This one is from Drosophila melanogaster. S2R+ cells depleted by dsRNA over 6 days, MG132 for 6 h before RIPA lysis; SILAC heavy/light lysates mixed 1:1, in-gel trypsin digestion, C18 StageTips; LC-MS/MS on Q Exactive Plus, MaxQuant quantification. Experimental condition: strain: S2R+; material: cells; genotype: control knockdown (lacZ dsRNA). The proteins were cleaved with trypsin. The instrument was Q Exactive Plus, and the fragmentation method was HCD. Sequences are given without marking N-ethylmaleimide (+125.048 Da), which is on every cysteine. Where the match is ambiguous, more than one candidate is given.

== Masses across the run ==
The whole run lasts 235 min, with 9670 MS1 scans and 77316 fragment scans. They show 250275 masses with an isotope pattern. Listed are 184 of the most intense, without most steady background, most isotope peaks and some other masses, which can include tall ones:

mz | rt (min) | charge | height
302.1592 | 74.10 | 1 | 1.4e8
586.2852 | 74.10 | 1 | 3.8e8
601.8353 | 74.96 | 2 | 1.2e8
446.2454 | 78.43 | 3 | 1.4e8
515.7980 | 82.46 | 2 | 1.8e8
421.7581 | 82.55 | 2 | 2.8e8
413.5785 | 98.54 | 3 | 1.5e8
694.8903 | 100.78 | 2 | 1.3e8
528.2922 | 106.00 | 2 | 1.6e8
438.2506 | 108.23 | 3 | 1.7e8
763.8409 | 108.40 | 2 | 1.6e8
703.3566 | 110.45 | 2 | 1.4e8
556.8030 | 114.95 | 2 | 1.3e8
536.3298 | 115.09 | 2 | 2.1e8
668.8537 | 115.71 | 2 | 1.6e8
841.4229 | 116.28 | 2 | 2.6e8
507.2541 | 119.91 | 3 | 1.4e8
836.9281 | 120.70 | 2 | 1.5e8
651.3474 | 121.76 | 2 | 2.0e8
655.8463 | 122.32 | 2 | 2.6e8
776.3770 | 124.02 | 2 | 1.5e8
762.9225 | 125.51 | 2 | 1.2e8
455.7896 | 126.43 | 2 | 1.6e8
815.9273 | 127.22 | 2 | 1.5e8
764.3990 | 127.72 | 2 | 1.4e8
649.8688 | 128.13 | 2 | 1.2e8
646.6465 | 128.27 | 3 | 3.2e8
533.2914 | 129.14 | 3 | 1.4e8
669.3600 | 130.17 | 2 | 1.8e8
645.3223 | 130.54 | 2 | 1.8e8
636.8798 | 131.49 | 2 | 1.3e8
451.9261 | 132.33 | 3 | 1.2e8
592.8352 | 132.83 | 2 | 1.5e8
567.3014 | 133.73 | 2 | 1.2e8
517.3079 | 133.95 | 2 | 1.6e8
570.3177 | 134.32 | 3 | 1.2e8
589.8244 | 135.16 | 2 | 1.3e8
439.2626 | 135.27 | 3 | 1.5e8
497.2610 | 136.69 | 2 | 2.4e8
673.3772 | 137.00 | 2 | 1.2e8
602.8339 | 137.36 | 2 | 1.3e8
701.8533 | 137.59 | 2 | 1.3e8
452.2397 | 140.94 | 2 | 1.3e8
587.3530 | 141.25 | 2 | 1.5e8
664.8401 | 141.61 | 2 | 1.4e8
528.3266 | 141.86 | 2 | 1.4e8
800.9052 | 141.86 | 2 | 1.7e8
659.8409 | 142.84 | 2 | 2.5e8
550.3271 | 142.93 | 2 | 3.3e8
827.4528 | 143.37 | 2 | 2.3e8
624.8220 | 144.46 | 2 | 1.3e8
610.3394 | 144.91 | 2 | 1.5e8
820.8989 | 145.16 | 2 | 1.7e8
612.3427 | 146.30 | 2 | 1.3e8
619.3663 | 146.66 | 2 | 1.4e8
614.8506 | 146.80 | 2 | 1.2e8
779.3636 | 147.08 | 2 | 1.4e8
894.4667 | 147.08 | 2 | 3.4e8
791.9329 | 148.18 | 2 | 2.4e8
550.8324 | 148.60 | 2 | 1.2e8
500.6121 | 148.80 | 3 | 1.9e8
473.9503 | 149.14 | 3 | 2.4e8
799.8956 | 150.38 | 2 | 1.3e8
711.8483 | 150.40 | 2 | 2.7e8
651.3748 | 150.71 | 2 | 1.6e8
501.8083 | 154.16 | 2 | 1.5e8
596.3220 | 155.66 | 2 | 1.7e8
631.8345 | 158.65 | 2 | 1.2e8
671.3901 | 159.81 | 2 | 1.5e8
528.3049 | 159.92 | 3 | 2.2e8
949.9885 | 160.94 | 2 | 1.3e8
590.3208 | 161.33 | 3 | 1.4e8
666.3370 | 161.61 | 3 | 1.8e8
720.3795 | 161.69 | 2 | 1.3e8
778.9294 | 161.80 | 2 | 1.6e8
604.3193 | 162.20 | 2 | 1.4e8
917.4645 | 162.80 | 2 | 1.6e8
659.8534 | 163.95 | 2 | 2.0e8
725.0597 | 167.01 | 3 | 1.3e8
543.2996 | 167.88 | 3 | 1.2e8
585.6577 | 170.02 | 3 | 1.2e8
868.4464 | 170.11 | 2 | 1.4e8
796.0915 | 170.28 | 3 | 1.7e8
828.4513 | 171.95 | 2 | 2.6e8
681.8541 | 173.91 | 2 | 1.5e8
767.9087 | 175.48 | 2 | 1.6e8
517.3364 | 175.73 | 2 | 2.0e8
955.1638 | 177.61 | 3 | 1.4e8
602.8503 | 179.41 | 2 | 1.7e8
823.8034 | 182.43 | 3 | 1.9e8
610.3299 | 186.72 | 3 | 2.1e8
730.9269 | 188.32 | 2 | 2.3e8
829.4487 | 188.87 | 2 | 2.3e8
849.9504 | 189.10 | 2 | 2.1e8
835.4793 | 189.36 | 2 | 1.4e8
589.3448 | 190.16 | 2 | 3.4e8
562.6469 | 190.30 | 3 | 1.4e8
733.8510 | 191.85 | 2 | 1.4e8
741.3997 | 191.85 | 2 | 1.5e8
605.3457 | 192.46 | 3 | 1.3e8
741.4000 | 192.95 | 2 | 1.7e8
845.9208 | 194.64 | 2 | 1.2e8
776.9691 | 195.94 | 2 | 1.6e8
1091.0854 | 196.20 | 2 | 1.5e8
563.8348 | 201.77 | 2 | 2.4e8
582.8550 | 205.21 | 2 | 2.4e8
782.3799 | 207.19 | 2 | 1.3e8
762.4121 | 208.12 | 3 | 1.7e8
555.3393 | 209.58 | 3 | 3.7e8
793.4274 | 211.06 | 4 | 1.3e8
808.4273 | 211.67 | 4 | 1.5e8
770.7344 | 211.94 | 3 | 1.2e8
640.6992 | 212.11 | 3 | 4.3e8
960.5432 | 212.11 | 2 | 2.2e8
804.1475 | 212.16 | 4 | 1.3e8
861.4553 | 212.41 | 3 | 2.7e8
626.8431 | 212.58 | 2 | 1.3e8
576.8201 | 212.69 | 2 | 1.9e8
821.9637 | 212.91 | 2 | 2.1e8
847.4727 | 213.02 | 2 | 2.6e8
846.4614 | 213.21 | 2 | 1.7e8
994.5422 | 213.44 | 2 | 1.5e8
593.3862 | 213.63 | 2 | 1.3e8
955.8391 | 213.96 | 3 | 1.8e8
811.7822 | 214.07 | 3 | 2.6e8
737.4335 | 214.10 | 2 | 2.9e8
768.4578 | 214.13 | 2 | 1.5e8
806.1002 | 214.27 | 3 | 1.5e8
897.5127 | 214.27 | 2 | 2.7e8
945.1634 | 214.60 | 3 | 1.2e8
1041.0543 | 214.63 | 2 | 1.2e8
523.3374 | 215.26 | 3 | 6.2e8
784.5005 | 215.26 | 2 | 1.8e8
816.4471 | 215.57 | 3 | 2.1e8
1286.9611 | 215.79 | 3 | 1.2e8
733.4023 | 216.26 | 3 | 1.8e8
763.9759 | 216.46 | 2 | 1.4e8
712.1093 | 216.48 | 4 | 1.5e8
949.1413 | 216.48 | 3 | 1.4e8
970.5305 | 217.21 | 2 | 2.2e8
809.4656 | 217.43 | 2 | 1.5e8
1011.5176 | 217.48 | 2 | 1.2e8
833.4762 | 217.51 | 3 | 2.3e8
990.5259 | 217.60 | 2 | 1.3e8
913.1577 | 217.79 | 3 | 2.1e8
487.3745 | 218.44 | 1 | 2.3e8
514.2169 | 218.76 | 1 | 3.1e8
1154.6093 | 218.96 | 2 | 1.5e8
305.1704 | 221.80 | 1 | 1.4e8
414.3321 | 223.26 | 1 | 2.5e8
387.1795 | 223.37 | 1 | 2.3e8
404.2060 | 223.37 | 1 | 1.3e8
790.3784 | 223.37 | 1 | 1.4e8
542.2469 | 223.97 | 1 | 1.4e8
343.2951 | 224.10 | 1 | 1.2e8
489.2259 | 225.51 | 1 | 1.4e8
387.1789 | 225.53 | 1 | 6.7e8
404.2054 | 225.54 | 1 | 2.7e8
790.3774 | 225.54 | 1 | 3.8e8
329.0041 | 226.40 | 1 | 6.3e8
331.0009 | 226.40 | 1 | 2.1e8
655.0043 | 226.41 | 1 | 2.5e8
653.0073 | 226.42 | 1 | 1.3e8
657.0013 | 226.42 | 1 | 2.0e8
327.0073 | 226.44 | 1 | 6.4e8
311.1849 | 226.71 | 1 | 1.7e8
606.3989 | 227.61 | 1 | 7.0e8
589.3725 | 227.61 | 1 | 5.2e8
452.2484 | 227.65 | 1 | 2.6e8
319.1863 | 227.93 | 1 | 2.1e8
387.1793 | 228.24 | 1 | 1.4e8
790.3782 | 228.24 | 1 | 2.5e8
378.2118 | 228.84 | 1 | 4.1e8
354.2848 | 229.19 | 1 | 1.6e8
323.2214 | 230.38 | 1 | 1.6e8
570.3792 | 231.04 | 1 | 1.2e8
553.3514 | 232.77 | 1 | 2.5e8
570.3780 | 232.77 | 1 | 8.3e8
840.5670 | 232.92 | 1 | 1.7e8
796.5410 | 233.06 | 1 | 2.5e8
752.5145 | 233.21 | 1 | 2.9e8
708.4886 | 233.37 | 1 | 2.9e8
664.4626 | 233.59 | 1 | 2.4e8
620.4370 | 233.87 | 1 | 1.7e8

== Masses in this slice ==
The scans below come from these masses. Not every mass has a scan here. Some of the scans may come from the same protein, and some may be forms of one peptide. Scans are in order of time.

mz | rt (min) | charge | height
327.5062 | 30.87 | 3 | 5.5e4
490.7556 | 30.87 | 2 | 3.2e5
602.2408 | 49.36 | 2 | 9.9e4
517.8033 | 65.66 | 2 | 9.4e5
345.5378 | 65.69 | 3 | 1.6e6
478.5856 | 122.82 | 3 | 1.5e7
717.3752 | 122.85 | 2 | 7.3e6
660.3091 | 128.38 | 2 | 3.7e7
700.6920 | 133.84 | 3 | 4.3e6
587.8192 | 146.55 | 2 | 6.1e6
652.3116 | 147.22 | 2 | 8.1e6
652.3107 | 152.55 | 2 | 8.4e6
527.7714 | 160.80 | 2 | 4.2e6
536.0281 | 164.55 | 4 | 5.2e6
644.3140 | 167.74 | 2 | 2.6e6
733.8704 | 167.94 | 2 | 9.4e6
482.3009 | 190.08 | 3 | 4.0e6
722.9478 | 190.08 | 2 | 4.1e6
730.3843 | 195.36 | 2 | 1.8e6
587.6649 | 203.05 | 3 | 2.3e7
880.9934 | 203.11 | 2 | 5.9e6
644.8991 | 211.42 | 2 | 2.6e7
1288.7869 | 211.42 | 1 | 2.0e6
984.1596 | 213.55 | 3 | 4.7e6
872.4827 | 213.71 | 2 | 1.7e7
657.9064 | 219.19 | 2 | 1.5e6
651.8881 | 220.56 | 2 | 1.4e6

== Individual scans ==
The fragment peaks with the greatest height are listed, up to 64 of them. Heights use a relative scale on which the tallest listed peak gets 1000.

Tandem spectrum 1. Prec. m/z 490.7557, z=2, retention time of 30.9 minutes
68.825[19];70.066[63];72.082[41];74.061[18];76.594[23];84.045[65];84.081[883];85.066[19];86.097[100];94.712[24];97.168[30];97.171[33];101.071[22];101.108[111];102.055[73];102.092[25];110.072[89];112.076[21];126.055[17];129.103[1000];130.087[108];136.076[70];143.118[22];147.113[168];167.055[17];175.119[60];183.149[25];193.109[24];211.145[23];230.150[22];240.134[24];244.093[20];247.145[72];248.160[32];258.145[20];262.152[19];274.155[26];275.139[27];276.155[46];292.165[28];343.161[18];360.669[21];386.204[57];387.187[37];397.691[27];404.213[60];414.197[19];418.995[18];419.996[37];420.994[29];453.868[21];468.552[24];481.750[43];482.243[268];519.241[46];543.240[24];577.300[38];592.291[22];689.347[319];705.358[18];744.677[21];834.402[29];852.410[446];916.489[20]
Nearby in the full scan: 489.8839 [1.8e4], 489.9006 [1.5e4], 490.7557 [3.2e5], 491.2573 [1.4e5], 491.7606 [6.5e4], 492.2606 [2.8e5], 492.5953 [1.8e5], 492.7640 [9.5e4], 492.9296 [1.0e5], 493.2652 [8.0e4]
Ions assigned:
147.11: y1
276.16: y2
404.21: y3
519.24: y4
689.35: y6
852.41: y7
292.17: b2
577.30: b5
705.36: b6
834.40: b7
129.10: y1-H2O
130.09: y1-NH3
258.15: y2-H2O
386.20: y3-H2O
387.19: y3-NH3
274.16: b2-H2O
275.14: b2-NH3
101.11: a1
481.75: precursor-H2O 2+
482.24: precursor-NH3 2+
414.20: int GLDQ
84.05: E-H2O immonium
84.08: K-NH3 immonium
86.10: L/I immonium
101.07: Q immonium
102.06: E immonium
136.08: Y immonium
Top hit: KYGLDQEK (99%)
Source protein: CAAX prenyl protease (ste24a, Q7K172)

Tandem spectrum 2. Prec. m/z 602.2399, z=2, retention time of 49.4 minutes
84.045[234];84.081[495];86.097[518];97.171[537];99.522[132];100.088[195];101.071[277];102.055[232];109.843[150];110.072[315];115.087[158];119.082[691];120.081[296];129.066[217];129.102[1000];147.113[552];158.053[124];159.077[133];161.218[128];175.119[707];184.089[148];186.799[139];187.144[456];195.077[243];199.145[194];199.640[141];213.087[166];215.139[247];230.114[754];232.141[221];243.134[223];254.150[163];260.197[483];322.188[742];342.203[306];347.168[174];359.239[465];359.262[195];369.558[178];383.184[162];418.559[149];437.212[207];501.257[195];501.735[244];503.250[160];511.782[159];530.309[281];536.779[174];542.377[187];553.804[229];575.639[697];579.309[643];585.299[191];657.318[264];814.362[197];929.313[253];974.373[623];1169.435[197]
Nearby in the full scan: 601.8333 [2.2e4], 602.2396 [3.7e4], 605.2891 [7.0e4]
Ions assigned: -
Top hit: no confident match

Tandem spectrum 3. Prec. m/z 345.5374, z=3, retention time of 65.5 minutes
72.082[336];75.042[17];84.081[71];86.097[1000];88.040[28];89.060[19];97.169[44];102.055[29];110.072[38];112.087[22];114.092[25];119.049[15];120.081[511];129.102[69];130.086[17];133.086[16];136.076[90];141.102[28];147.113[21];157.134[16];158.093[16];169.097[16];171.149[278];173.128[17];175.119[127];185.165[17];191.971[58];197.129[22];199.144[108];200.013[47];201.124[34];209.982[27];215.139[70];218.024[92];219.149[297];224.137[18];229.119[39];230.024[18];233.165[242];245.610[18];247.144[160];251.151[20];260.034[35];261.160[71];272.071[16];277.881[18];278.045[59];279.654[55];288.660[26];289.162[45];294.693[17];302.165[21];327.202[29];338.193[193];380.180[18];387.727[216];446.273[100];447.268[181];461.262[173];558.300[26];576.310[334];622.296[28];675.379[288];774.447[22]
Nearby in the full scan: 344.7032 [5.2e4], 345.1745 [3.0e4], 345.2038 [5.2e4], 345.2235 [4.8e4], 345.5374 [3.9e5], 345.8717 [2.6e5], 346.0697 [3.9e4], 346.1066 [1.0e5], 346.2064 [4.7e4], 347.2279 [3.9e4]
Ions assigned:
175.12: y1
447.27: y4
224.14: y4 2+
576.31: y5
288.66: y5 2+
675.38: y6
338.19: y6 2+
774.45: y7
387.73: y7 2+
461.26: y8 2+
261.16: b2
158.09: y1-NH3
558.30: y5-H2O
279.65: y5-H2O 2+
233.17: a2
171.15: int VV-CO
199.14: int VV
201.12: int VE-CO
219.15: int FV-CO
229.12: int VE
247.14: int FV
72.08: V immonium
84.08: K-NH3 immonium
86.10: L/I immonium
102.06: E immonium
112.09: R-NH3 immonium
120.08: F immonium
Top hit: LFVVEGSKR (99%)
Source protein: CAAX prenyl protease (ste24a, Q7K172)

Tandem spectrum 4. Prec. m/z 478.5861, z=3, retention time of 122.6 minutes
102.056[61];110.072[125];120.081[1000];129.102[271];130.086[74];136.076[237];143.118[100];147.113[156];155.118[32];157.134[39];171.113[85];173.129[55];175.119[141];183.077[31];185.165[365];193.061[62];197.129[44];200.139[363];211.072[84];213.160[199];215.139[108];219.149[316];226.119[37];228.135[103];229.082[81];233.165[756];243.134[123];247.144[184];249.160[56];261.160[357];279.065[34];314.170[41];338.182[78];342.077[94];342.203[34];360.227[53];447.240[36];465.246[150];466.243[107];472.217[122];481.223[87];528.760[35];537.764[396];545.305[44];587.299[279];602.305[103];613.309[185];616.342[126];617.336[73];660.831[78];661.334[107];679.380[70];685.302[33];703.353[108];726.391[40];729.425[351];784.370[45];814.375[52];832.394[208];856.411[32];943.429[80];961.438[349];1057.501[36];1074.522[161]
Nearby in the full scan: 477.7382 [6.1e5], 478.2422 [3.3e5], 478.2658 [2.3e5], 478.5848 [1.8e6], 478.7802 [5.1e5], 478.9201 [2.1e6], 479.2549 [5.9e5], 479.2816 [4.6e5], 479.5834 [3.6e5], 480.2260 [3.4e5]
Ions assigned:
147.11: y1
465.25: y4
602.31: y5
703.35: y6
832.39: y7
961.44: y8
481.22: y8 2+
1074.52: y9
537.76: y9 2+
660.83: y11 2+
261.16: b2
360.23: b3
587.30: b10 2+
129.10: y1-H2O
130.09: y1-NH3
943.43: y8-H2O
472.22: y8-H2O 2+
1057.50: y9-NH3
528.76: y9-H2O 2+
233.17: a2
185.17: int VL-CO
213.16: int VL
215.14: int LE-CO
219.15: int FV-CO
243.13: int LE
247.14: int FV
342.20: int VLE
102.06: E immonium
110.07: H immonium
120.08: F immonium
661.33: y11 2+ iso1
Top hit: IFVLEETHGFNK (99%)
Source protein: CAAX prenyl protease (ste24a, Q7K172)

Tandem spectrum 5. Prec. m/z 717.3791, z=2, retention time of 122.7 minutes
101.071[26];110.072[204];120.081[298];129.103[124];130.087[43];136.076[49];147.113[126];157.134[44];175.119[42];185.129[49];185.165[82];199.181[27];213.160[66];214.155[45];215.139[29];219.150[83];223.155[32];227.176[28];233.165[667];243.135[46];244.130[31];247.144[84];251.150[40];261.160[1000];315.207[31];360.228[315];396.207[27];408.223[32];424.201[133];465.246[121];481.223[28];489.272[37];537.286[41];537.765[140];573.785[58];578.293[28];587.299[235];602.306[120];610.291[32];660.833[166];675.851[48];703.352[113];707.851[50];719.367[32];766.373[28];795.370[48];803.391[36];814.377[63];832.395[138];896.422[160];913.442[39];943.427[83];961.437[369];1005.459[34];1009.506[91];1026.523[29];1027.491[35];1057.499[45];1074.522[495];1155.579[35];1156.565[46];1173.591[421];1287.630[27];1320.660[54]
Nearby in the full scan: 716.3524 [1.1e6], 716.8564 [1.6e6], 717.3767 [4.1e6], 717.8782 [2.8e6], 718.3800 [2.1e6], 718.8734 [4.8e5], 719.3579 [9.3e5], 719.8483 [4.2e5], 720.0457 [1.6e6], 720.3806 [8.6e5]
The same neutral mass as scan 4, at another charge and at about the same time. Shared peaks include scan 4's y5, y6, y7, y8, y8 2+, y9, y9 2+ and y11 2+.
Ions assigned:
147.11: y1
408.22: y3
465.25: y4
602.31: y5
703.35: y6
832.40: y7
961.44: y8
481.22: y8 2+
1074.52: y9
537.77: y9 2+
1320.66: y11
660.83: y11 2+
261.16: b2
360.23: b3
1026.52: b9
1173.59: b10
587.30: b10 2+
1287.63: b11
129.10: y1-H2O
130.09: y1-NH3
244.13: y2-NH3
814.38: y7-H2O
943.43: y8-H2O
1057.50: y9-NH3
1156.57: y10-NH3
1155.58: b10-H2O
578.29: b10-H2O 2+
233.17: a2
185.17: int VL-CO
213.16: int VL
215.14: int LE-CO
219.15: int FV-CO
243.14: int LE
247.14: int FV
489.27: int FVLE
110.07: H immonium
120.08: F immonium
Top hit: IFVLEETHGFNK (90%)
Source protein: CAAX prenyl protease (ste24a, Q7K172)

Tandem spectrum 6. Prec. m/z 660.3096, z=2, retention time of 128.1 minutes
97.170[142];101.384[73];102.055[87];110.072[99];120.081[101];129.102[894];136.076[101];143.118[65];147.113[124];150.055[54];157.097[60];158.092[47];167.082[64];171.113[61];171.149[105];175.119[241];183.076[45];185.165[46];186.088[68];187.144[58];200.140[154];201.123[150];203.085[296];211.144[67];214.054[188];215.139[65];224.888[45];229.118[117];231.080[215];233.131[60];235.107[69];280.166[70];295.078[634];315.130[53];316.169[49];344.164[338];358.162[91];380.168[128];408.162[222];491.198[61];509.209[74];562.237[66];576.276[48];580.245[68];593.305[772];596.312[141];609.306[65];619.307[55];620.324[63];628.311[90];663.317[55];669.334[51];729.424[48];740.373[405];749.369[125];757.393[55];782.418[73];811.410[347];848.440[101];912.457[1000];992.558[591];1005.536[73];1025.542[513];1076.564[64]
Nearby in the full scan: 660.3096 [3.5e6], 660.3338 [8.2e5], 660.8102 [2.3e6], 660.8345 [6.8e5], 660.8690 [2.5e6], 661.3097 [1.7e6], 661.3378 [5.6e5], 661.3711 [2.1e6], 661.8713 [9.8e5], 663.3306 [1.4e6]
Ions assigned:
175.12: y1
593.31: y5
740.37: y6
811.41: y7
912.46: y8
1025.54: y9
295.08: b2
408.16: b3
509.21: b4
580.25: b5
158.09: y1-NH3
576.28: y5-NH3
231.08: b2-CH4SO
344.16: b3-CH4SO
491.20: b4-H2O
562.24: b5-H2O
663.32: b6-CH4SO
380.17: a3
628.31: precursor-CH4SO 2+
187.14: int IT-CO
215.14: int IT
235.11: int SF
316.17: int AFP
120.08: F immonium
Top hit: M[Oxidation]M[Oxidation]ITAFPSSFR (99%)
Source protein: Tripeptidyl-peptidase 2 (TppII, Q9V6K1)

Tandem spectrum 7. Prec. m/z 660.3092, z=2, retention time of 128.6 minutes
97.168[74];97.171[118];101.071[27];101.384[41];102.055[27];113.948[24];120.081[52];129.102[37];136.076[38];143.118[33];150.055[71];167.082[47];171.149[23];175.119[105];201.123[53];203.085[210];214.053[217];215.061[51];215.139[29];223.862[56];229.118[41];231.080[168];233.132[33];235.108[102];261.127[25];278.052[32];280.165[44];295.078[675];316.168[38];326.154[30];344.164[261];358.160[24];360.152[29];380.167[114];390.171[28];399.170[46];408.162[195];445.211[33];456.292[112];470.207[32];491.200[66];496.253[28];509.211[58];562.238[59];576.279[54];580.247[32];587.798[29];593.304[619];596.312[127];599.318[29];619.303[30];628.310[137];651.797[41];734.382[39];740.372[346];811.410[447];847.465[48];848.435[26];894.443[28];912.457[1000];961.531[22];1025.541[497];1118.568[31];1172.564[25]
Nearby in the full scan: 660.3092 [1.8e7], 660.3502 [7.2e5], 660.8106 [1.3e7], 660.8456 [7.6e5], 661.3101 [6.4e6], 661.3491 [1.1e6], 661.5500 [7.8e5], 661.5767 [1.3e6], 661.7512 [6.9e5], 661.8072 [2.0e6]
The same precursor as scan 6 and at about the same time. Shared peaks include that scan's b4, b5, y1, y5, y6, y7, y8 and y9.
Ions assigned:
175.12: y1
496.25: y4
593.30: y5
740.37: y6
811.41: y7
912.46: y8
1025.54: y9
295.08: b2
408.16: b3
509.21: b4
580.25: b5
576.28: y5-NH3
894.44: y8-H2O
231.08: b2-CH4SO
344.16: b3-CH4SO
445.21: b4-CH4SO
491.20: b4-H2O
562.24: b5-H2O
380.17: a3
628.31: precursor-CH4SO 2+
651.80: precursor-NH3 2+
215.14: int IT
233.13: int M[Oxidation]I-CO
235.11: int SF
261.13: int M[Oxidation]I
316.17: int AFP
120.08: F immonium
Top hit: M[Oxidation]M[Oxidation]ITAFPSSFR (99%)
Source protein: Tripeptidyl-peptidase 2 (TppII, Q9V6K1)

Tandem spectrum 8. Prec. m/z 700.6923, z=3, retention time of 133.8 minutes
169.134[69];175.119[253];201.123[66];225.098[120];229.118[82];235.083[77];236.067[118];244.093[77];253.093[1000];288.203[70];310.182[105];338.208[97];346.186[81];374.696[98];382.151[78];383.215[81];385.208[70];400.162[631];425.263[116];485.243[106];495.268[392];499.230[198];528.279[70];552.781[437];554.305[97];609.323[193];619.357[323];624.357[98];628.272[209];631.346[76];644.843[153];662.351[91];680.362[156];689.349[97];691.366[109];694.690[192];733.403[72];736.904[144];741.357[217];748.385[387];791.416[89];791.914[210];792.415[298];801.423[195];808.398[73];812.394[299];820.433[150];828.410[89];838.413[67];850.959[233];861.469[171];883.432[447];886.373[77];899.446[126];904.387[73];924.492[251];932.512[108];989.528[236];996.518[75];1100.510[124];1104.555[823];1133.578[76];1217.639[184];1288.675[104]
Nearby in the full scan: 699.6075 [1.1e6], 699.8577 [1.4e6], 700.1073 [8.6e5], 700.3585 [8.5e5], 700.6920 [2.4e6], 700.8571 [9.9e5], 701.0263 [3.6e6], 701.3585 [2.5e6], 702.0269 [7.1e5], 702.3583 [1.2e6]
Ions assigned:
175.12: y1
288.20: y2
425.26: y3
554.31: y4
691.37: y5
346.19: y5 2+
748.39: y6
374.70: y6 2+
861.47: y7
932.51: y8
989.53: y9
495.27: y9 2+
1104.56: y10
552.78: y10 2+
1217.64: y11
609.32: y11 2+
1288.68: y12
644.84: y12 2+
680.36: y13 2+
736.90: y14 2+
801.42: y15 2+
850.96: y16 2+
924.49: y17 2+
662.35: y18 3+
253.09: b2
400.16: b3
499.23: b4
628.27: b5
741.36: b6
812.39: b7
883.43: b8
996.52: b9
838.41: b16 2+
792.42: y15-H2O 2+
235.08: b2-H2O
382.15: b3-H2O
225.10: a2
694.69: precursor-H2O 3+
201.12: int VE-CO
229.12: int VE
244.09: int N[Deamidated]GA
385.21: int ELAA
Top hit: DHFVELAAIN[Deamidated]GALGHEHIR (99%)
Source protein: Tripeptidyl-peptidase 2 (TppII, Q9V6K1)

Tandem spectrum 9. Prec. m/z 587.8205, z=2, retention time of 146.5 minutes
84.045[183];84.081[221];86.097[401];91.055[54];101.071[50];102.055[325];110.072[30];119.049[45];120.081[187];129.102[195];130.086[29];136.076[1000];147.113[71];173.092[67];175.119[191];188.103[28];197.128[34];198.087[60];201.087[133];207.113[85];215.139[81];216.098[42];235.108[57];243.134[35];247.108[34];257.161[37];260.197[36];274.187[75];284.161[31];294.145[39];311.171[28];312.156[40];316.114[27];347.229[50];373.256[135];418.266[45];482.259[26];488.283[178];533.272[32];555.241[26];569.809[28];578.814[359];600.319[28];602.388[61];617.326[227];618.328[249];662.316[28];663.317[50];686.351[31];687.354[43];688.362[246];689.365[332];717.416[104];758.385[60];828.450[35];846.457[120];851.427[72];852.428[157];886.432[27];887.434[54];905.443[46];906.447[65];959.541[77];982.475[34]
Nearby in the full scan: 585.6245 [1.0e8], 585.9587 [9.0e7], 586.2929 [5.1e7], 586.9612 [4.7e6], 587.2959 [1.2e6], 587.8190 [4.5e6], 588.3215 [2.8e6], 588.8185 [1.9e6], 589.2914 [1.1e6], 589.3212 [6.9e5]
Ions assigned:
147.11: y1
260.20: y2
347.23: y3
418.27: y4
602.39: y6
717.42: y7
846.46: y8
959.54: y9
216.10: b2
129.10: y1-H2O
130.09: y1-NH3
828.45: y8-H2O
198.09: b2-H2O
311.17: b3-H2O
312.16: b3-NH3
555.24: b5-H2O
101.07: a1
188.10: a2
578.81: precursor-H2O 2+
84.05: E-H2O immonium
84.08: K-NH3 immonium
86.10: L/I immonium
102.06: E immonium
Top hit: QSIEDLAASLK (99%)
Source protein: CAAX prenyl protease (ste24a, Q7K172)

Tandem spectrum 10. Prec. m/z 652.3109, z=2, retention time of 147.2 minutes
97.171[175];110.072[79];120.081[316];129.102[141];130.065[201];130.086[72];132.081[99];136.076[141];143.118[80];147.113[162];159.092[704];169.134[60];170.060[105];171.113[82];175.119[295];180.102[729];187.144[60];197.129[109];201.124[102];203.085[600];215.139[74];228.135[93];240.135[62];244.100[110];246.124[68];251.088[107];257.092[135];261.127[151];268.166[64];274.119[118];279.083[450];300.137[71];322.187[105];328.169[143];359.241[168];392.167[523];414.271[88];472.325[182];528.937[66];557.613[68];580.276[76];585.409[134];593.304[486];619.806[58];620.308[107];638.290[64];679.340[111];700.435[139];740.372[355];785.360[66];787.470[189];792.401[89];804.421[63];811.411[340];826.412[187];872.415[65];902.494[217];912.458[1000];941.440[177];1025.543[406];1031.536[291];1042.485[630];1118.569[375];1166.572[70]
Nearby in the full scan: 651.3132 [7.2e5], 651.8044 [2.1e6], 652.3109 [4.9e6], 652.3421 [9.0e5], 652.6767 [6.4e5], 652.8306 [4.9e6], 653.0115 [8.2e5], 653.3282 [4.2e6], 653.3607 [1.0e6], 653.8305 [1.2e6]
Compared with scan 7, the neutral mass is about 16.00 Da lighter. The peaks in common include scan 7's y1, y5, y6, y7, y8 and y9. Moved by the same mass: that scan's b2 to 279.08, b3 to 392.17.
Ions assigned:
175.12: y1
322.19: y2
593.30: y5
740.37: y6
811.41: y7
912.46: y8
1025.54: y9
279.08: b2
392.17: b3
328.17: b3-CH4SO
251.09: a2
120.08: F immonium
Top hit: M[Oxidation]MITAFPSSFR (65%); MM[Oxidation]ITAFPSSFR (35%)
Too few site-determining ions to place the modification firmly.
Source protein: Tripeptidyl-peptidase 2 (TppII, Q9V6K1)
Probable co-eluting peptide: WSEDSDILAIR [z=2] - b2 274.12, y3 359.24, y4 472.33, y5 585.41, y6 700.44, y7 787.47, y8 902.49, y9 1031.54, y10 1118.57

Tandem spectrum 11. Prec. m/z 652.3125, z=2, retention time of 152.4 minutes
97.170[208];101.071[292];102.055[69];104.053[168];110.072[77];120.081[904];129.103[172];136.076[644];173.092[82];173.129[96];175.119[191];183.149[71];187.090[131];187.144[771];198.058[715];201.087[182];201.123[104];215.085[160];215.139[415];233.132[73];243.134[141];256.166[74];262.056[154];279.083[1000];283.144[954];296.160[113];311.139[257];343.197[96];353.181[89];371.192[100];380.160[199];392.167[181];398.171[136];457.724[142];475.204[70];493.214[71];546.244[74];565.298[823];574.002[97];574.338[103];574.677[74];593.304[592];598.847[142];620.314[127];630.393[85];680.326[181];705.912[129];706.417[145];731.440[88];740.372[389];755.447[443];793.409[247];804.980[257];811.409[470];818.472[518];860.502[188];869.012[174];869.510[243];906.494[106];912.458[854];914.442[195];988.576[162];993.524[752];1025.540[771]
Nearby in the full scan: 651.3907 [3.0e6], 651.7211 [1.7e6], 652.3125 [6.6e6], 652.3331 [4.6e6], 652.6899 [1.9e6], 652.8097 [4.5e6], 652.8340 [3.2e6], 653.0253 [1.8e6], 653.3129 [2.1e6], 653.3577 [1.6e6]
Against scan 7, this peptide measures about 15.99 Da lighter. The peaks in common include that scan's y1, y5, y6, y7, y8 and y9. Shifted by that mass: scan 7's b2 to 279.08, b3 to 392.17, b4 to 493.21.
Ions assigned:
175.12: y1
593.30: y5
740.37: y6
811.41: y7
912.46: y8
1025.54: y9
279.08: b2
392.17: b3
493.21: b4
215.09: b2-CH4SO
475.20: b4-H2O
546.24: b5-H2O
620.31: precursor-CH4SO 2+
104.05: M immonium
120.08: F immonium
Top hit: MM[Oxidation]ITAFPSSFR (80%); M[Oxidation]MITAFPSSFR (15%)
Too few site-determining ions to place the modification firmly.
Source protein: Tripeptidyl-peptidase 2 (TppII, Q9V6K1)
Probable co-eluting peptide: FYSLLDPSYAK [z=2] - b2 311.14, b3 398.17, y5 565.30, y6 680.33, y7 793.41, y8 906.49, y9 993.52

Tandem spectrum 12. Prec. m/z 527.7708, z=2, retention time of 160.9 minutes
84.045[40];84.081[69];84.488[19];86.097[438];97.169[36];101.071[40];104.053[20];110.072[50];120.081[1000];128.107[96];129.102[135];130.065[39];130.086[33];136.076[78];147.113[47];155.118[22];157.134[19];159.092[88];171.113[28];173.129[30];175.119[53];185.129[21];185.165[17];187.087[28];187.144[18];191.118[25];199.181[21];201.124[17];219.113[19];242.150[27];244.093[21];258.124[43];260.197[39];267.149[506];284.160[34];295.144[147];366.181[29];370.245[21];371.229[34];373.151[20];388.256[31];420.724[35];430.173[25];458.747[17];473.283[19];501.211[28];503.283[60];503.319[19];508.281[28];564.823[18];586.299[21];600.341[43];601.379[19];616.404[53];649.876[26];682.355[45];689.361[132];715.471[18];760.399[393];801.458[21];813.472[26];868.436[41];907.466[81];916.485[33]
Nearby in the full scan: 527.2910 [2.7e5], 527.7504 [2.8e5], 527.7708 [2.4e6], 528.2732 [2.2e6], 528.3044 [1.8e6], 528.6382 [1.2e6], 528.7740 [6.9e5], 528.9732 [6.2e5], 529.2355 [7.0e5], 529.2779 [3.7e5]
Ions assigned:
147.11: y1
260.20: y2
388.26: y3
503.28: y4
689.36: y5
760.40: y6
907.47: y7
295.14: b2
366.18: b3
129.10: y1-H2O
130.09: y1-NH3
370.25: y3-H2O
371.23: y3-NH3
267.15: a2
191.12: int FA-CO
219.11: int FA
242.15: int QL
244.09: int DQ
258.12: int AW
373.15: int AWD
430.17: int WDQ
501.21: int AWDQ
84.05: Q-NH3 immonium
84.08: K-NH3 immonium
86.10: L/I immonium
101.07: Q immonium
120.08: F immonium
159.09: W immonium
Top hit: FFAWDQLK (99%)
Source protein: CAAX prenyl protease (ste24a, Q7K172)

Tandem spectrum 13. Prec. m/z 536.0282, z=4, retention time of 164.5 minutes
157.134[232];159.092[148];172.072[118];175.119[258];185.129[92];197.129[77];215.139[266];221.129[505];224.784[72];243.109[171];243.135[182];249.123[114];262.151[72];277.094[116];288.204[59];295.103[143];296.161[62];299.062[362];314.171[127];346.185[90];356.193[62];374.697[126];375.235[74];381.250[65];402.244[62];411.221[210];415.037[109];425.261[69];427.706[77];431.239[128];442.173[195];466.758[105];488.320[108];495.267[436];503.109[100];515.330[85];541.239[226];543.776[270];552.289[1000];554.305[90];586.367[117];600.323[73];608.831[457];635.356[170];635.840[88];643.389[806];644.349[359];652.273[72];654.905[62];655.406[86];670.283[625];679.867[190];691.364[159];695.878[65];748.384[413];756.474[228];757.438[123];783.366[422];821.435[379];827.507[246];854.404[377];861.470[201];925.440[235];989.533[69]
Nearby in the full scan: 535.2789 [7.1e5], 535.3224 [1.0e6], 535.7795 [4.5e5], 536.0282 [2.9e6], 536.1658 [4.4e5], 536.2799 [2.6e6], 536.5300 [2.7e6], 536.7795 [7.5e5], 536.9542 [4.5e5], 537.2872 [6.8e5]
Compared with scan 8, this peptide measures about 41.03 Da heavier. The peaks in common include that scan's y4, y5, y5 2+, y6, y6 2+, y7, y9 and y9 2+.
Ions assigned:
175.12: y1
288.20: y2
425.26: y3
554.31: y4
691.36: y5
346.19: y5 2+
748.38: y6
374.70: y6 2+
861.47: y7
431.24: y7 2+
466.76: y8 2+
989.53: y9
495.27: y9 2+
552.29: y10 2+
608.83: y11 2+
644.35: y12 2+
679.87: y13 2+
295.10: b2
442.17: b3
541.24: b4
670.28: b5
783.37: b6
854.40: b7
427.71: b7 2+
925.44: b8
543.78: y10-NH3 2+
600.32: y11-NH3 2+
635.84: y12-NH3 2+
277.09: b2-H2O
652.27: b5-H2O
157.13: int LA-CO
172.07: int NG
185.13: int LA
215.14: int EL-CO
243.11: int NGA
243.14: int EL
296.16: int ELA-H2O
314.17: int ELA
356.19: int AING
Top hit: [Acetyl]-DHFVELAAINGALGHEHIR (75%); other (25%)
Source protein: Tripeptidyl-peptidase 2 (TppII, Q9V6K1), if the peptide is right

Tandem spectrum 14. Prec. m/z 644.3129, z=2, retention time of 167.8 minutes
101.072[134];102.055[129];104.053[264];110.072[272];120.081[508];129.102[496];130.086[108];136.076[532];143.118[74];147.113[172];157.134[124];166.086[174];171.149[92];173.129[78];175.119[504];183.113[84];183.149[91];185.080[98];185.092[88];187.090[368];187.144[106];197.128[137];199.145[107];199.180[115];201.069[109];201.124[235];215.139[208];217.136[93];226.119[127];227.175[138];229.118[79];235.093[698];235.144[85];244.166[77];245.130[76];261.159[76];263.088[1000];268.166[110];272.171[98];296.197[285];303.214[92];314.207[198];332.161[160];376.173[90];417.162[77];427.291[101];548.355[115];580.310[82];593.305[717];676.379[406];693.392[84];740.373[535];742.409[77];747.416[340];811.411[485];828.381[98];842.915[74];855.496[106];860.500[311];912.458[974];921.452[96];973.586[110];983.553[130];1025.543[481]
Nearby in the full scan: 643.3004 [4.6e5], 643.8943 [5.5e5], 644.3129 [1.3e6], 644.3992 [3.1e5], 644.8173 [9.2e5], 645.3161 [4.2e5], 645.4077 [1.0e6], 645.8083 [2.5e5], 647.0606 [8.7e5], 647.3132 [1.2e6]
Relative to scan 7, this peptide measures about 31.99 Da lighter. Recurring here: that scan's y1, y5, y6, y7, y8 and y9. Moved by the same mass: scan 7's b2 to 263.09, b3 to 376.17.
Ions assigned:
175.12: y1
593.31: y5
740.37: y6
811.41: y7
912.46: y8
1025.54: y9
263.09: b2
376.17: b3
235.09: a2
185.09: int PS
187.14: int IT-CO
197.13: int IT-H2O
215.14: int IT
217.14: int MI-CO
245.13: int MI
332.16: int FPS
104.05: M immonium
120.08: F immonium
Top hit: MMITAFPSSFR (99%)
Source protein: Tripeptidyl-peptidase 2 (TppII, Q9V6K1)

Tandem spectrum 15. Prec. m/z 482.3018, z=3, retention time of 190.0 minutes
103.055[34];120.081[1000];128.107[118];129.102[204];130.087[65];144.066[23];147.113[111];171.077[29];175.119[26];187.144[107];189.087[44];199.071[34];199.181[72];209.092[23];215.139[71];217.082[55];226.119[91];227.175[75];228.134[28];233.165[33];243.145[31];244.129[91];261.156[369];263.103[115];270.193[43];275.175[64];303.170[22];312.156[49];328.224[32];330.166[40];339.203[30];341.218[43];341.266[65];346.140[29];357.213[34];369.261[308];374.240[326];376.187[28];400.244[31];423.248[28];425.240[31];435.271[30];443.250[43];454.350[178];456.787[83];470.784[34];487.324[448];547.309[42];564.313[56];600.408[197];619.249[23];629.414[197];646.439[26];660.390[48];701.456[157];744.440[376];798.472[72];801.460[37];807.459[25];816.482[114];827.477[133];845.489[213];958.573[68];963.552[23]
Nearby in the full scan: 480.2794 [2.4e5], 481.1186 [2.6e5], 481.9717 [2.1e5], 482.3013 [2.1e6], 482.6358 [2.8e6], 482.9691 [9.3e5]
Ions assigned:
147.11: y1
261.16: y2
374.24: y3
487.32: y4
600.41: y5
701.46: y6
816.48: y7
963.55: y8
270.19: b2
369.26: b3
629.41: b5
744.44: b6
845.49: b7
423.25: b7 2+
958.57: b8
129.10: y1-H2O
130.09: y1-NH3
243.15: y2-H2O
244.13: y2-NH3
357.21: y3-NH3
798.47: y7-H2O
233.17: b4-NH3 2+
827.48: b7-H2O
470.78: b8-H2O 2+
341.27: a3
187.14: int TL-CO
189.09: int DT-CO
199.07: int DT-H2O
199.18: int LL-CO
215.14: int TL
217.08: int DT
227.18: int LL
228.13: int LN
263.10: int FD
312.16: int DTL-H2O
328.22: int TLL
330.17: int DTL
341.22: int LLN
376.19: int LFD
443.25: int DTLL
120.08: F immonium
Top hit: RIVLFDTLLLNK (95%); RIVIFDTLLLNK (5%)
The I/L forms fit the peaks equally well.
Source protein: CAAX prenyl protease (ste24a, Q7K172)

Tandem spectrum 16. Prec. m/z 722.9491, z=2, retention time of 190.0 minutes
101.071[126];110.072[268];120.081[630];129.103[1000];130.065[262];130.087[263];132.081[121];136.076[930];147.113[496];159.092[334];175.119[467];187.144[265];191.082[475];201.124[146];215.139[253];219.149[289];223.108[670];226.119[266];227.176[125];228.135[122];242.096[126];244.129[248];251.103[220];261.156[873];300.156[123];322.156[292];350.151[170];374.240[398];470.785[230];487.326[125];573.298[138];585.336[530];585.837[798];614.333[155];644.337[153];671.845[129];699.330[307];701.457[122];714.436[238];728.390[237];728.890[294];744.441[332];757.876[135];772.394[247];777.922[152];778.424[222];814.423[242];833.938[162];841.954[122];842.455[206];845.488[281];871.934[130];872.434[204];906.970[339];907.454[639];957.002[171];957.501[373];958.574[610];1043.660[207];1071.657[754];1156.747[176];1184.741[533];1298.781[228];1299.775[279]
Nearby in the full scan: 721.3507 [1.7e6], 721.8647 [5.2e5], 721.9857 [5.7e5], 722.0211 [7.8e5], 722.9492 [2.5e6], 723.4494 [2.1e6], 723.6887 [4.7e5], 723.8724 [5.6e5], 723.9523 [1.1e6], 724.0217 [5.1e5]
Same neutral mass as scan 15, in a different charge state and at about the same time. Shared peaks include that scan's b6, b7, b8, y1, y2, y3, y4 and y6.
Ions assigned:
147.11: y1
261.16: y2
374.24: y3
487.33: y4
701.46: y6
744.44: b6
845.49: b7
958.57: b8
1071.66: b9
1184.74: b10
1298.78: b11
129.10: y1-H2O
130.09: y1-NH3
244.13: y2-NH3
470.79: b8-H2O 2+
1043.66: a9
1156.75: a10
714.44: precursor-NH3 2+
120.08: F immonium
1299.78: b11 iso1
Top hit: RIVLFDTLLLNK (95%); RIVIFDTLLLNK (5%)
The I/L forms fit the peaks equally well.
Source protein: CAAX prenyl protease (ste24a, Q7K172)

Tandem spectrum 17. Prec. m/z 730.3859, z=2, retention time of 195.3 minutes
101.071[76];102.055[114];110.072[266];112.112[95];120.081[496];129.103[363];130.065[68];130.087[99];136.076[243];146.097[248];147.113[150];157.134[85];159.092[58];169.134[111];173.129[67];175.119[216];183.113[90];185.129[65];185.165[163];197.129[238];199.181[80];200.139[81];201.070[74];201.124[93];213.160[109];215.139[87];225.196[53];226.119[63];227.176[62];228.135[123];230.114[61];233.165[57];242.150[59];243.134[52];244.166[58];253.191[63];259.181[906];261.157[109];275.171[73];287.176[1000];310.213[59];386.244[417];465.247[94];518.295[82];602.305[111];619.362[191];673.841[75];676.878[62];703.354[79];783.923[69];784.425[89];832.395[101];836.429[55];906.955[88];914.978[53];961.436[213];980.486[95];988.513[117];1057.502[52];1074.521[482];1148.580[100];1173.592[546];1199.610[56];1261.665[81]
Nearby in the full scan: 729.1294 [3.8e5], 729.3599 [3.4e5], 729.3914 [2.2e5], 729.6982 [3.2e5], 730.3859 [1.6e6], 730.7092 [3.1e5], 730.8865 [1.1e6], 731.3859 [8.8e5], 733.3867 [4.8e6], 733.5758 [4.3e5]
Ions assigned:
147.11: y1
261.16: y2
465.25: y4
602.31: y5
703.35: y6
832.40: y7
961.44: y8
1074.52: y9
1173.59: y10
287.18: b2
386.24: b3
1199.61: b10
129.10: y1-H2O
130.09: y1-NH3
1057.50: y9-NH3
112.11: a1
259.18: a2
185.17: int VL-CO
213.16: int VL
215.14: int LE-CO
243.13: int LE
102.06: E immonium
110.07: H immonium
120.08: F immonium
Top hit: [Delta:H(2)C(2)]-IFVLEETHGFNK (30%); other (70%)
Source protein: CAAX prenyl protease (ste24a, Q7K172), if the peptide is right

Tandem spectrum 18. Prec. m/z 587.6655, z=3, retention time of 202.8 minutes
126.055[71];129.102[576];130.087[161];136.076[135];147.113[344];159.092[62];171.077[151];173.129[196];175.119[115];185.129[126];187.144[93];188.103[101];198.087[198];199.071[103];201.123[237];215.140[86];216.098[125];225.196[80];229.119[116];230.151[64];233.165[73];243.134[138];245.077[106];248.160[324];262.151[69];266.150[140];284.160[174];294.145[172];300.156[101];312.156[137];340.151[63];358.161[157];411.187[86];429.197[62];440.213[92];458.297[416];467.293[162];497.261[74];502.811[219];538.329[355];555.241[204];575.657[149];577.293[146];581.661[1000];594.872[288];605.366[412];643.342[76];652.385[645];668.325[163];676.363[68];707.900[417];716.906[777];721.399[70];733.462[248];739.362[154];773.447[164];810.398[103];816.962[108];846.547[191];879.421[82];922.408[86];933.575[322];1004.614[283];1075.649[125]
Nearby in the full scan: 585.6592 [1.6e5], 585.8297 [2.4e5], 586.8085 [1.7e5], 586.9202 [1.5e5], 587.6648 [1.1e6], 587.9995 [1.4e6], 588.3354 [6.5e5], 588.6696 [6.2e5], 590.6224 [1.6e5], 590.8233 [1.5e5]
Against scan 9, the neutral mass is about 586.35 Da heavier. Recurring here: that scan's b2 and y1. Shifted by that mass: that scan's y2 to 846.55 (y7 here), y3 to 933.58 (y8 here), y4 to 1004.61 (y9 here).
Ions assigned:
147.11: y1
248.16: y2
458.30: y4
605.37: y5
733.46: y6
846.55: y7
933.58: y8
467.29: y8 2+
1004.61: y9
502.81: y9 2+
1075.65: y10
538.33: y10 2+
594.87: y11 2+
652.39: y12 2+
716.91: y13 2+
773.45: y14 2+
816.96: y15 2+
216.10: b2
129.10: y1-H2O
130.09: y1-NH3
230.15: y2-H2O
707.90: y13-H2O 2+
198.09: b2-H2O
199.07: b2-NH3
312.16: b3-NH3
440.21: b4-H2O
555.24: b5-H2O
668.33: b6-H2O
739.36: b7-H2O
810.40: b8-H2O
643.34: b12-H2O 2+
188.10: a2
581.66: precursor-H2O 3+
173.13: int SI-CO
185.13: int LA
187.14: int LT-CO
201.12: int SI
215.14: int LT
229.12: int DL
243.13: int IE
245.08: int ED
300.16: int DLA
340.15: int IED-H2O
358.16: int IED
429.20: int EDLA
Top hit: QSIEDLAASLKFPLTK (99%)
Source protein: CAAX prenyl protease (ste24a, Q7K172)

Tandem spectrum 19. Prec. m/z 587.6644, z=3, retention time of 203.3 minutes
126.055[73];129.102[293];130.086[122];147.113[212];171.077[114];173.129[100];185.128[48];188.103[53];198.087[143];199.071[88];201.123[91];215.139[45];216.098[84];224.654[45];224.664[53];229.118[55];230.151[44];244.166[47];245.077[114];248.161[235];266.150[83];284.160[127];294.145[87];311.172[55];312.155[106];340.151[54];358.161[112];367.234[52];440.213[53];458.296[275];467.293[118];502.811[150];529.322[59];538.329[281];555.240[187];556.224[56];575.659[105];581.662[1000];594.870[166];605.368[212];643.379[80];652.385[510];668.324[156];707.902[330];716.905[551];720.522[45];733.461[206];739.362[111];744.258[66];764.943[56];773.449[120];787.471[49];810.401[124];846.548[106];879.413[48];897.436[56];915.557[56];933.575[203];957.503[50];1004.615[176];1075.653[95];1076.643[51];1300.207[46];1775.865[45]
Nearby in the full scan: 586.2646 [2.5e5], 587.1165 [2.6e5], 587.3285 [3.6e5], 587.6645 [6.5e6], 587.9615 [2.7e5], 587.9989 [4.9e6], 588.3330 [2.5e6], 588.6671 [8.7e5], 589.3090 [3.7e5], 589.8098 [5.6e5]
Same precursor as scan 18 and at about the same time. The peaks in common include scan 18's y9, y9 2+, y10, y10 2+, y11 2+, y12 2+, y13 2+ and y14 2+.
Ions assigned:
147.11: y1
248.16: y2
458.30: y4
605.37: y5
733.46: y6
367.23: y6 2+
846.55: y7
933.58: y8
467.29: y8 2+
1004.62: y9
502.81: y9 2+
1075.65: y10
538.33: y10 2+
594.87: y11 2+
652.39: y12 2+
716.91: y13 2+
773.45: y14 2+
216.10: b2
129.10: y1-H2O
130.09: y1-NH3
230.15: y2-H2O
529.32: y10-H2O 2+
643.38: y12-H2O 2+
707.90: y13-H2O 2+
764.94: y14-NH3 2+
198.09: b2-H2O
199.07: b2-NH3
311.17: b3-H2O
312.16: b3-NH3
440.21: b4-H2O
555.24: b5-H2O
556.22: b5-NH3
668.32: b6-H2O
739.36: b7-H2O
810.40: b8-H2O
897.44: b9-H2O
188.10: a2
581.66: precursor-H2O 3+
173.13: int SI-CO
185.13: int LA
201.12: int SI
215.14: int LT
229.12: int DL
245.08: int ED
340.15: int IED-H2O
358.16: int IED
Top hit: QSIEDLAASLKFPLTK (99%)
Source protein: CAAX prenyl protease (ste24a, Q7K172)

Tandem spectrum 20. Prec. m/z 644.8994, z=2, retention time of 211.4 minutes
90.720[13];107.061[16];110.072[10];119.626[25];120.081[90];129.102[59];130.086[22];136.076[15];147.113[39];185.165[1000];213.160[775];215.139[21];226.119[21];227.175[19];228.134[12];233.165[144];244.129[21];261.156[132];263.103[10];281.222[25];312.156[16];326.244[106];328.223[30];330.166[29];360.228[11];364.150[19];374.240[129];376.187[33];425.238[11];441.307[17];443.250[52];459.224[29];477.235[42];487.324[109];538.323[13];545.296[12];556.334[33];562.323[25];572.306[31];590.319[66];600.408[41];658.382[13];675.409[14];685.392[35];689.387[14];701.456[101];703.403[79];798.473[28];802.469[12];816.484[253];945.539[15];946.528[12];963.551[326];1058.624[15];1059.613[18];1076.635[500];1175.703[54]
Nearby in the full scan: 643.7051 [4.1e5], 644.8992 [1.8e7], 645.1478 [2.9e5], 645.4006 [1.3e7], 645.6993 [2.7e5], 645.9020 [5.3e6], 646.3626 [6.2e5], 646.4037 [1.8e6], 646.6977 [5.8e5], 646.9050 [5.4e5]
Compared with scan 15, this peptide measures about 156.10 Da lighter. Shared peaks include that scan's y1, y2, y3, y4, y5, y6, y7 and y8. Moved by the same mass: scan 15's b3 to 213.16 (b2 here), b7 to 689.39 (b6 here), b8 to 802.47 (b7 here).
Ions assigned:
147.11: y1
261.16: y2
374.24: y3
487.32: y4
600.41: y5
701.46: y6
816.48: y7
963.55: y8
1076.64: y9
1175.70: y10
213.16: b2
326.24: b3
689.39: b6
802.47: b7
129.10: y1-H2O
130.09: y1-NH3
244.13: y2-NH3
798.47: y7-H2O
945.54: y8-H2O
946.53: y8-NH3
1058.62: y9-H2O
1059.61: y9-NH3
185.17: a2
215.14: int TL
227.18: int LL
228.13: int LN
263.10: int FD
312.16: int DTL-H2O
328.22: int TLL
330.17: int DTL
360.23: int VLF
364.15: int FDT
376.19: int LFD
441.31: int TLLL
443.25: int DTLL
477.24: int LFDT
120.08: F immonium
Top hit: IVLFDTLLLNK (95%); IVIFDTLLLNK (5%)
The I/L forms fit the peaks equally well.
Source protein: CAAX prenyl protease (ste24a, Q7K172)

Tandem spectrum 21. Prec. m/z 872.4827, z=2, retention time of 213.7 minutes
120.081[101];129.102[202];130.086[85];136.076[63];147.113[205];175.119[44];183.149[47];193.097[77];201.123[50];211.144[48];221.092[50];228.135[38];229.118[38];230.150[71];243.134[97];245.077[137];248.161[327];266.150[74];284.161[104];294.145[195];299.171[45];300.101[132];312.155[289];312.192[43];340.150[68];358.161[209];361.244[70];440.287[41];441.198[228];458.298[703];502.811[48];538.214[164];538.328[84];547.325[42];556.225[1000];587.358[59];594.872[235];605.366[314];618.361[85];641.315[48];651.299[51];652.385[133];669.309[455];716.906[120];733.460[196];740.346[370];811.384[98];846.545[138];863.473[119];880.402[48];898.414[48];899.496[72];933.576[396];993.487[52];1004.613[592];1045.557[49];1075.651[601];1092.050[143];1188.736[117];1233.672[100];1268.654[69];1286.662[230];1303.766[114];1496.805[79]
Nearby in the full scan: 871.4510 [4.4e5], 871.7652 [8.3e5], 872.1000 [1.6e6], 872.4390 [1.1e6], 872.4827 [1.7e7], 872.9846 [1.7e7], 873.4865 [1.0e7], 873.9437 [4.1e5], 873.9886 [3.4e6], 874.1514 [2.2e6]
Relative to scan 19, the neutral mass is about 17.02 Da lighter. Shared peaks include that scan's y8, y9, y9 2+, y10, y10 2+, y11 2+, y12 2+ and y13 2+.
Ions assigned:
147.11: y1
248.16: y2
361.24: y3
458.30: y4
605.37: y5
733.46: y6
846.55: y7
933.58: y8
1004.61: y9
502.81: y9 2+
1075.65: y10
538.33: y10 2+
1188.74: y11
594.87: y11 2+
1303.77: y12
652.39: y12 2+
716.91: y13 2+
312.16: b3
441.20: b4
556.23: b5
669.31: b6
740.35: b7
811.38: b8
898.41: b9
1286.66: b12
1496.81: b14
129.10: y1-H2O
130.09: y1-NH3
230.15: y2-H2O
440.29: y4-H2O
587.36: y5-H2O
294.15: b3-H2O
538.21: b5-H2O
651.30: b6-H2O
880.40: b9-H2O
993.49: b10-H2O
1268.65: b12-H2O
284.16: a3
641.32: a6
863.47: precursor-H2O 2+
183.15: int PL-CO
201.12: int SI
211.14: int PL
229.12: int DL
243.13: int IE
245.08: int ED
312.19: int PLT
340.15: int IED-H2O
358.16: int IED
120.08: F immonium
Top hit: [Gln->pyro-Glu]-QSIEDLAASLKFPLTK (99%)
Source protein: CAAX prenyl protease (ste24a, Q7K172)

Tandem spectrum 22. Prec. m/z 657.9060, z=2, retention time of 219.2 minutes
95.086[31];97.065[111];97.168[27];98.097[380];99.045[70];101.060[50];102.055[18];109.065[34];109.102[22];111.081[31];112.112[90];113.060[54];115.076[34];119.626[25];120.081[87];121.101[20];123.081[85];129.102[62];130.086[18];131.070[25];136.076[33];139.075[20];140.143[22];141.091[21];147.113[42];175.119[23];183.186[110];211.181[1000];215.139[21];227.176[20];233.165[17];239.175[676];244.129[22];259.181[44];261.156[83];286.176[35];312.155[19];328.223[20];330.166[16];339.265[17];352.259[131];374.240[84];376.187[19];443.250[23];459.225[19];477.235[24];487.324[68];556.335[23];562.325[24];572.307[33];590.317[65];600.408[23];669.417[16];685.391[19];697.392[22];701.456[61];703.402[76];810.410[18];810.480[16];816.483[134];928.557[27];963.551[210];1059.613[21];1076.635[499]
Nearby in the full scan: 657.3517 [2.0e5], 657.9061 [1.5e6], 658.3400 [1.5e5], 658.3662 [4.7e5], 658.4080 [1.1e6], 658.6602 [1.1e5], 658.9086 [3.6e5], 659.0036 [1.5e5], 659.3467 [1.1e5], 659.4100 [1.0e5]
Against scan 20, the neutral mass is about 26.01 Da heavier. The peaks in common include scan 20's y2, y3, y4, y5, y6, y7, y8 and y9. Moved by the same mass: that scan's b2 to 239.18, b3 to 352.26.
Ions assigned:
147.11: y1
261.16: y2
374.24: y3
487.32: y4
600.41: y5
701.46: y6
816.48: y7
963.55: y8
1076.64: y9
239.18: b2
352.26: b3
129.10: y1-H2O
130.09: y1-NH3
244.13: y2-NH3
1059.61: y9-NH3
697.39: b6-H2O
810.48: b7-H2O
112.11: a1
211.18: a2
215.14: int TL
227.18: int LL
312.16: int DTL-H2O
328.22: int TLL
330.17: int DTL
376.19: int LFD
443.25: int DTLL
477.24: int LFDT
120.08: F immonium
Top hit: [Delta:H(2)C(2)]-IVLFDTLLLNK (85%); [Delta:H(2)C(2)]-IVIFDTLLLNK (5%)
The I/L forms fit the peaks equally well.
Source protein: CAAX prenyl protease (ste24a, Q7K172)

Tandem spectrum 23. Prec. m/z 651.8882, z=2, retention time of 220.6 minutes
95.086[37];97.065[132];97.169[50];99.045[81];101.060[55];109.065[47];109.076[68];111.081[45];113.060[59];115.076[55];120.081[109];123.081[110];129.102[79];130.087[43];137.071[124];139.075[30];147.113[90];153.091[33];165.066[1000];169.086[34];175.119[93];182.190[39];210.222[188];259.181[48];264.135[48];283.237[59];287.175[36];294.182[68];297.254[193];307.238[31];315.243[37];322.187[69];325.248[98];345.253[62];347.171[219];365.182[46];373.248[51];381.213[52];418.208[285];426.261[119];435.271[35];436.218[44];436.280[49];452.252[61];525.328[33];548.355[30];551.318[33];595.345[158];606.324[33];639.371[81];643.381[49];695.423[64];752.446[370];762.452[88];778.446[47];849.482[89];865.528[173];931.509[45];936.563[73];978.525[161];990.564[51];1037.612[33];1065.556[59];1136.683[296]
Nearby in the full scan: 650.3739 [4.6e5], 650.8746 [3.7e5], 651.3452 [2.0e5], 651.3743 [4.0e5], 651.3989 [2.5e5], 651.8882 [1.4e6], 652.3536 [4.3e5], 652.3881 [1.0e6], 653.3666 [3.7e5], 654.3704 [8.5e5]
Ions assigned: -
Top hit: no peptide assigned

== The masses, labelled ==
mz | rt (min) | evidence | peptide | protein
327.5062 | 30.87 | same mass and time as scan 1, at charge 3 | KYGLDQEK | ste24a
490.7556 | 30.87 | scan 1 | KYGLDQEK | ste24a
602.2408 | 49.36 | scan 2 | unknown | -
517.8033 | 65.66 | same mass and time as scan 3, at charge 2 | LFVVEGSKR | ste24a
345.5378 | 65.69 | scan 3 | LFVVEGSKR | ste24a
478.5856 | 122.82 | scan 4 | IFVLEETHGFNK | ste24a
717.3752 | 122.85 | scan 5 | IFVLEETHGFNK | ste24a
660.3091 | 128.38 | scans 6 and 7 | M[Oxidation]M[Oxidation]ITAFPSSFR | TppII
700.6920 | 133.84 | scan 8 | DHFVELAAIN[Deamidated]GALGHEHIR | TppII
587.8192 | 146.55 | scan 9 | QSIEDLAASLK | ste24a
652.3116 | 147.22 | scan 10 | M[Oxidation]MITAFPSSFR (site uncertain) | TppII
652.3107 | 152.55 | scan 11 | MM[Oxidation]ITAFPSSFR (site uncertain) | TppII
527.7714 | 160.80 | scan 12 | FFAWDQLK | ste24a
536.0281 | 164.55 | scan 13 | [Acetyl]-DHFVELAAINGALGHEHIR (uncertain) | TppII, if the peptide is right
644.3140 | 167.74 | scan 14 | MMITAFPSSFR | TppII
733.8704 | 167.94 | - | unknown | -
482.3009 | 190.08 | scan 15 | RIVLFDTLLLNK | ste24a
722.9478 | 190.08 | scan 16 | RIVLFDTLLLNK | ste24a
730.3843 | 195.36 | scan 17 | [Delta:H(2)C(2)]-IFVLEETHGFNK (only a guess) | ste24a, if the peptide is right
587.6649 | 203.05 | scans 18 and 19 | QSIEDLAASLKFPLTK | ste24a
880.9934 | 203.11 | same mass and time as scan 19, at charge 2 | QSIEDLAASLKFPLTK | ste24a
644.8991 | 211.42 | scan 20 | IVLFDTLLLNK | ste24a
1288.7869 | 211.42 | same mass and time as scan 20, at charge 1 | IVLFDTLLLNK | ste24a
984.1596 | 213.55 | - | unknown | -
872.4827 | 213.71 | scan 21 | [Gln->pyro-Glu]-QSIEDLAASLKFPLTK | ste24a
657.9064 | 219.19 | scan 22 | [Delta:H(2)C(2)]-IVLFDTLLLNK | ste24a
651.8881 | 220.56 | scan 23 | unknown | -

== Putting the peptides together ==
- Scans 1, 3, 4, 5, 9, 12, 15, 16, 18, 19, 20, 21 and 22: 8 peptides of CAAX prenyl protease (ste24a, Q7K172). These scans cover residues 59-66, 137-148, 153-160, 227-251 and 267-278 of its 451 residues. Scan 17 may belong here too.
- Scans 6, 7, 8, 10, 11 and 14: 2 peptides of Tripeptidyl-peptidase 2 (TppII, Q9V6K1). These scans cover residues 1405-1423 and 1429-1439 of its 1441 residues. Scan 13 may belong here too.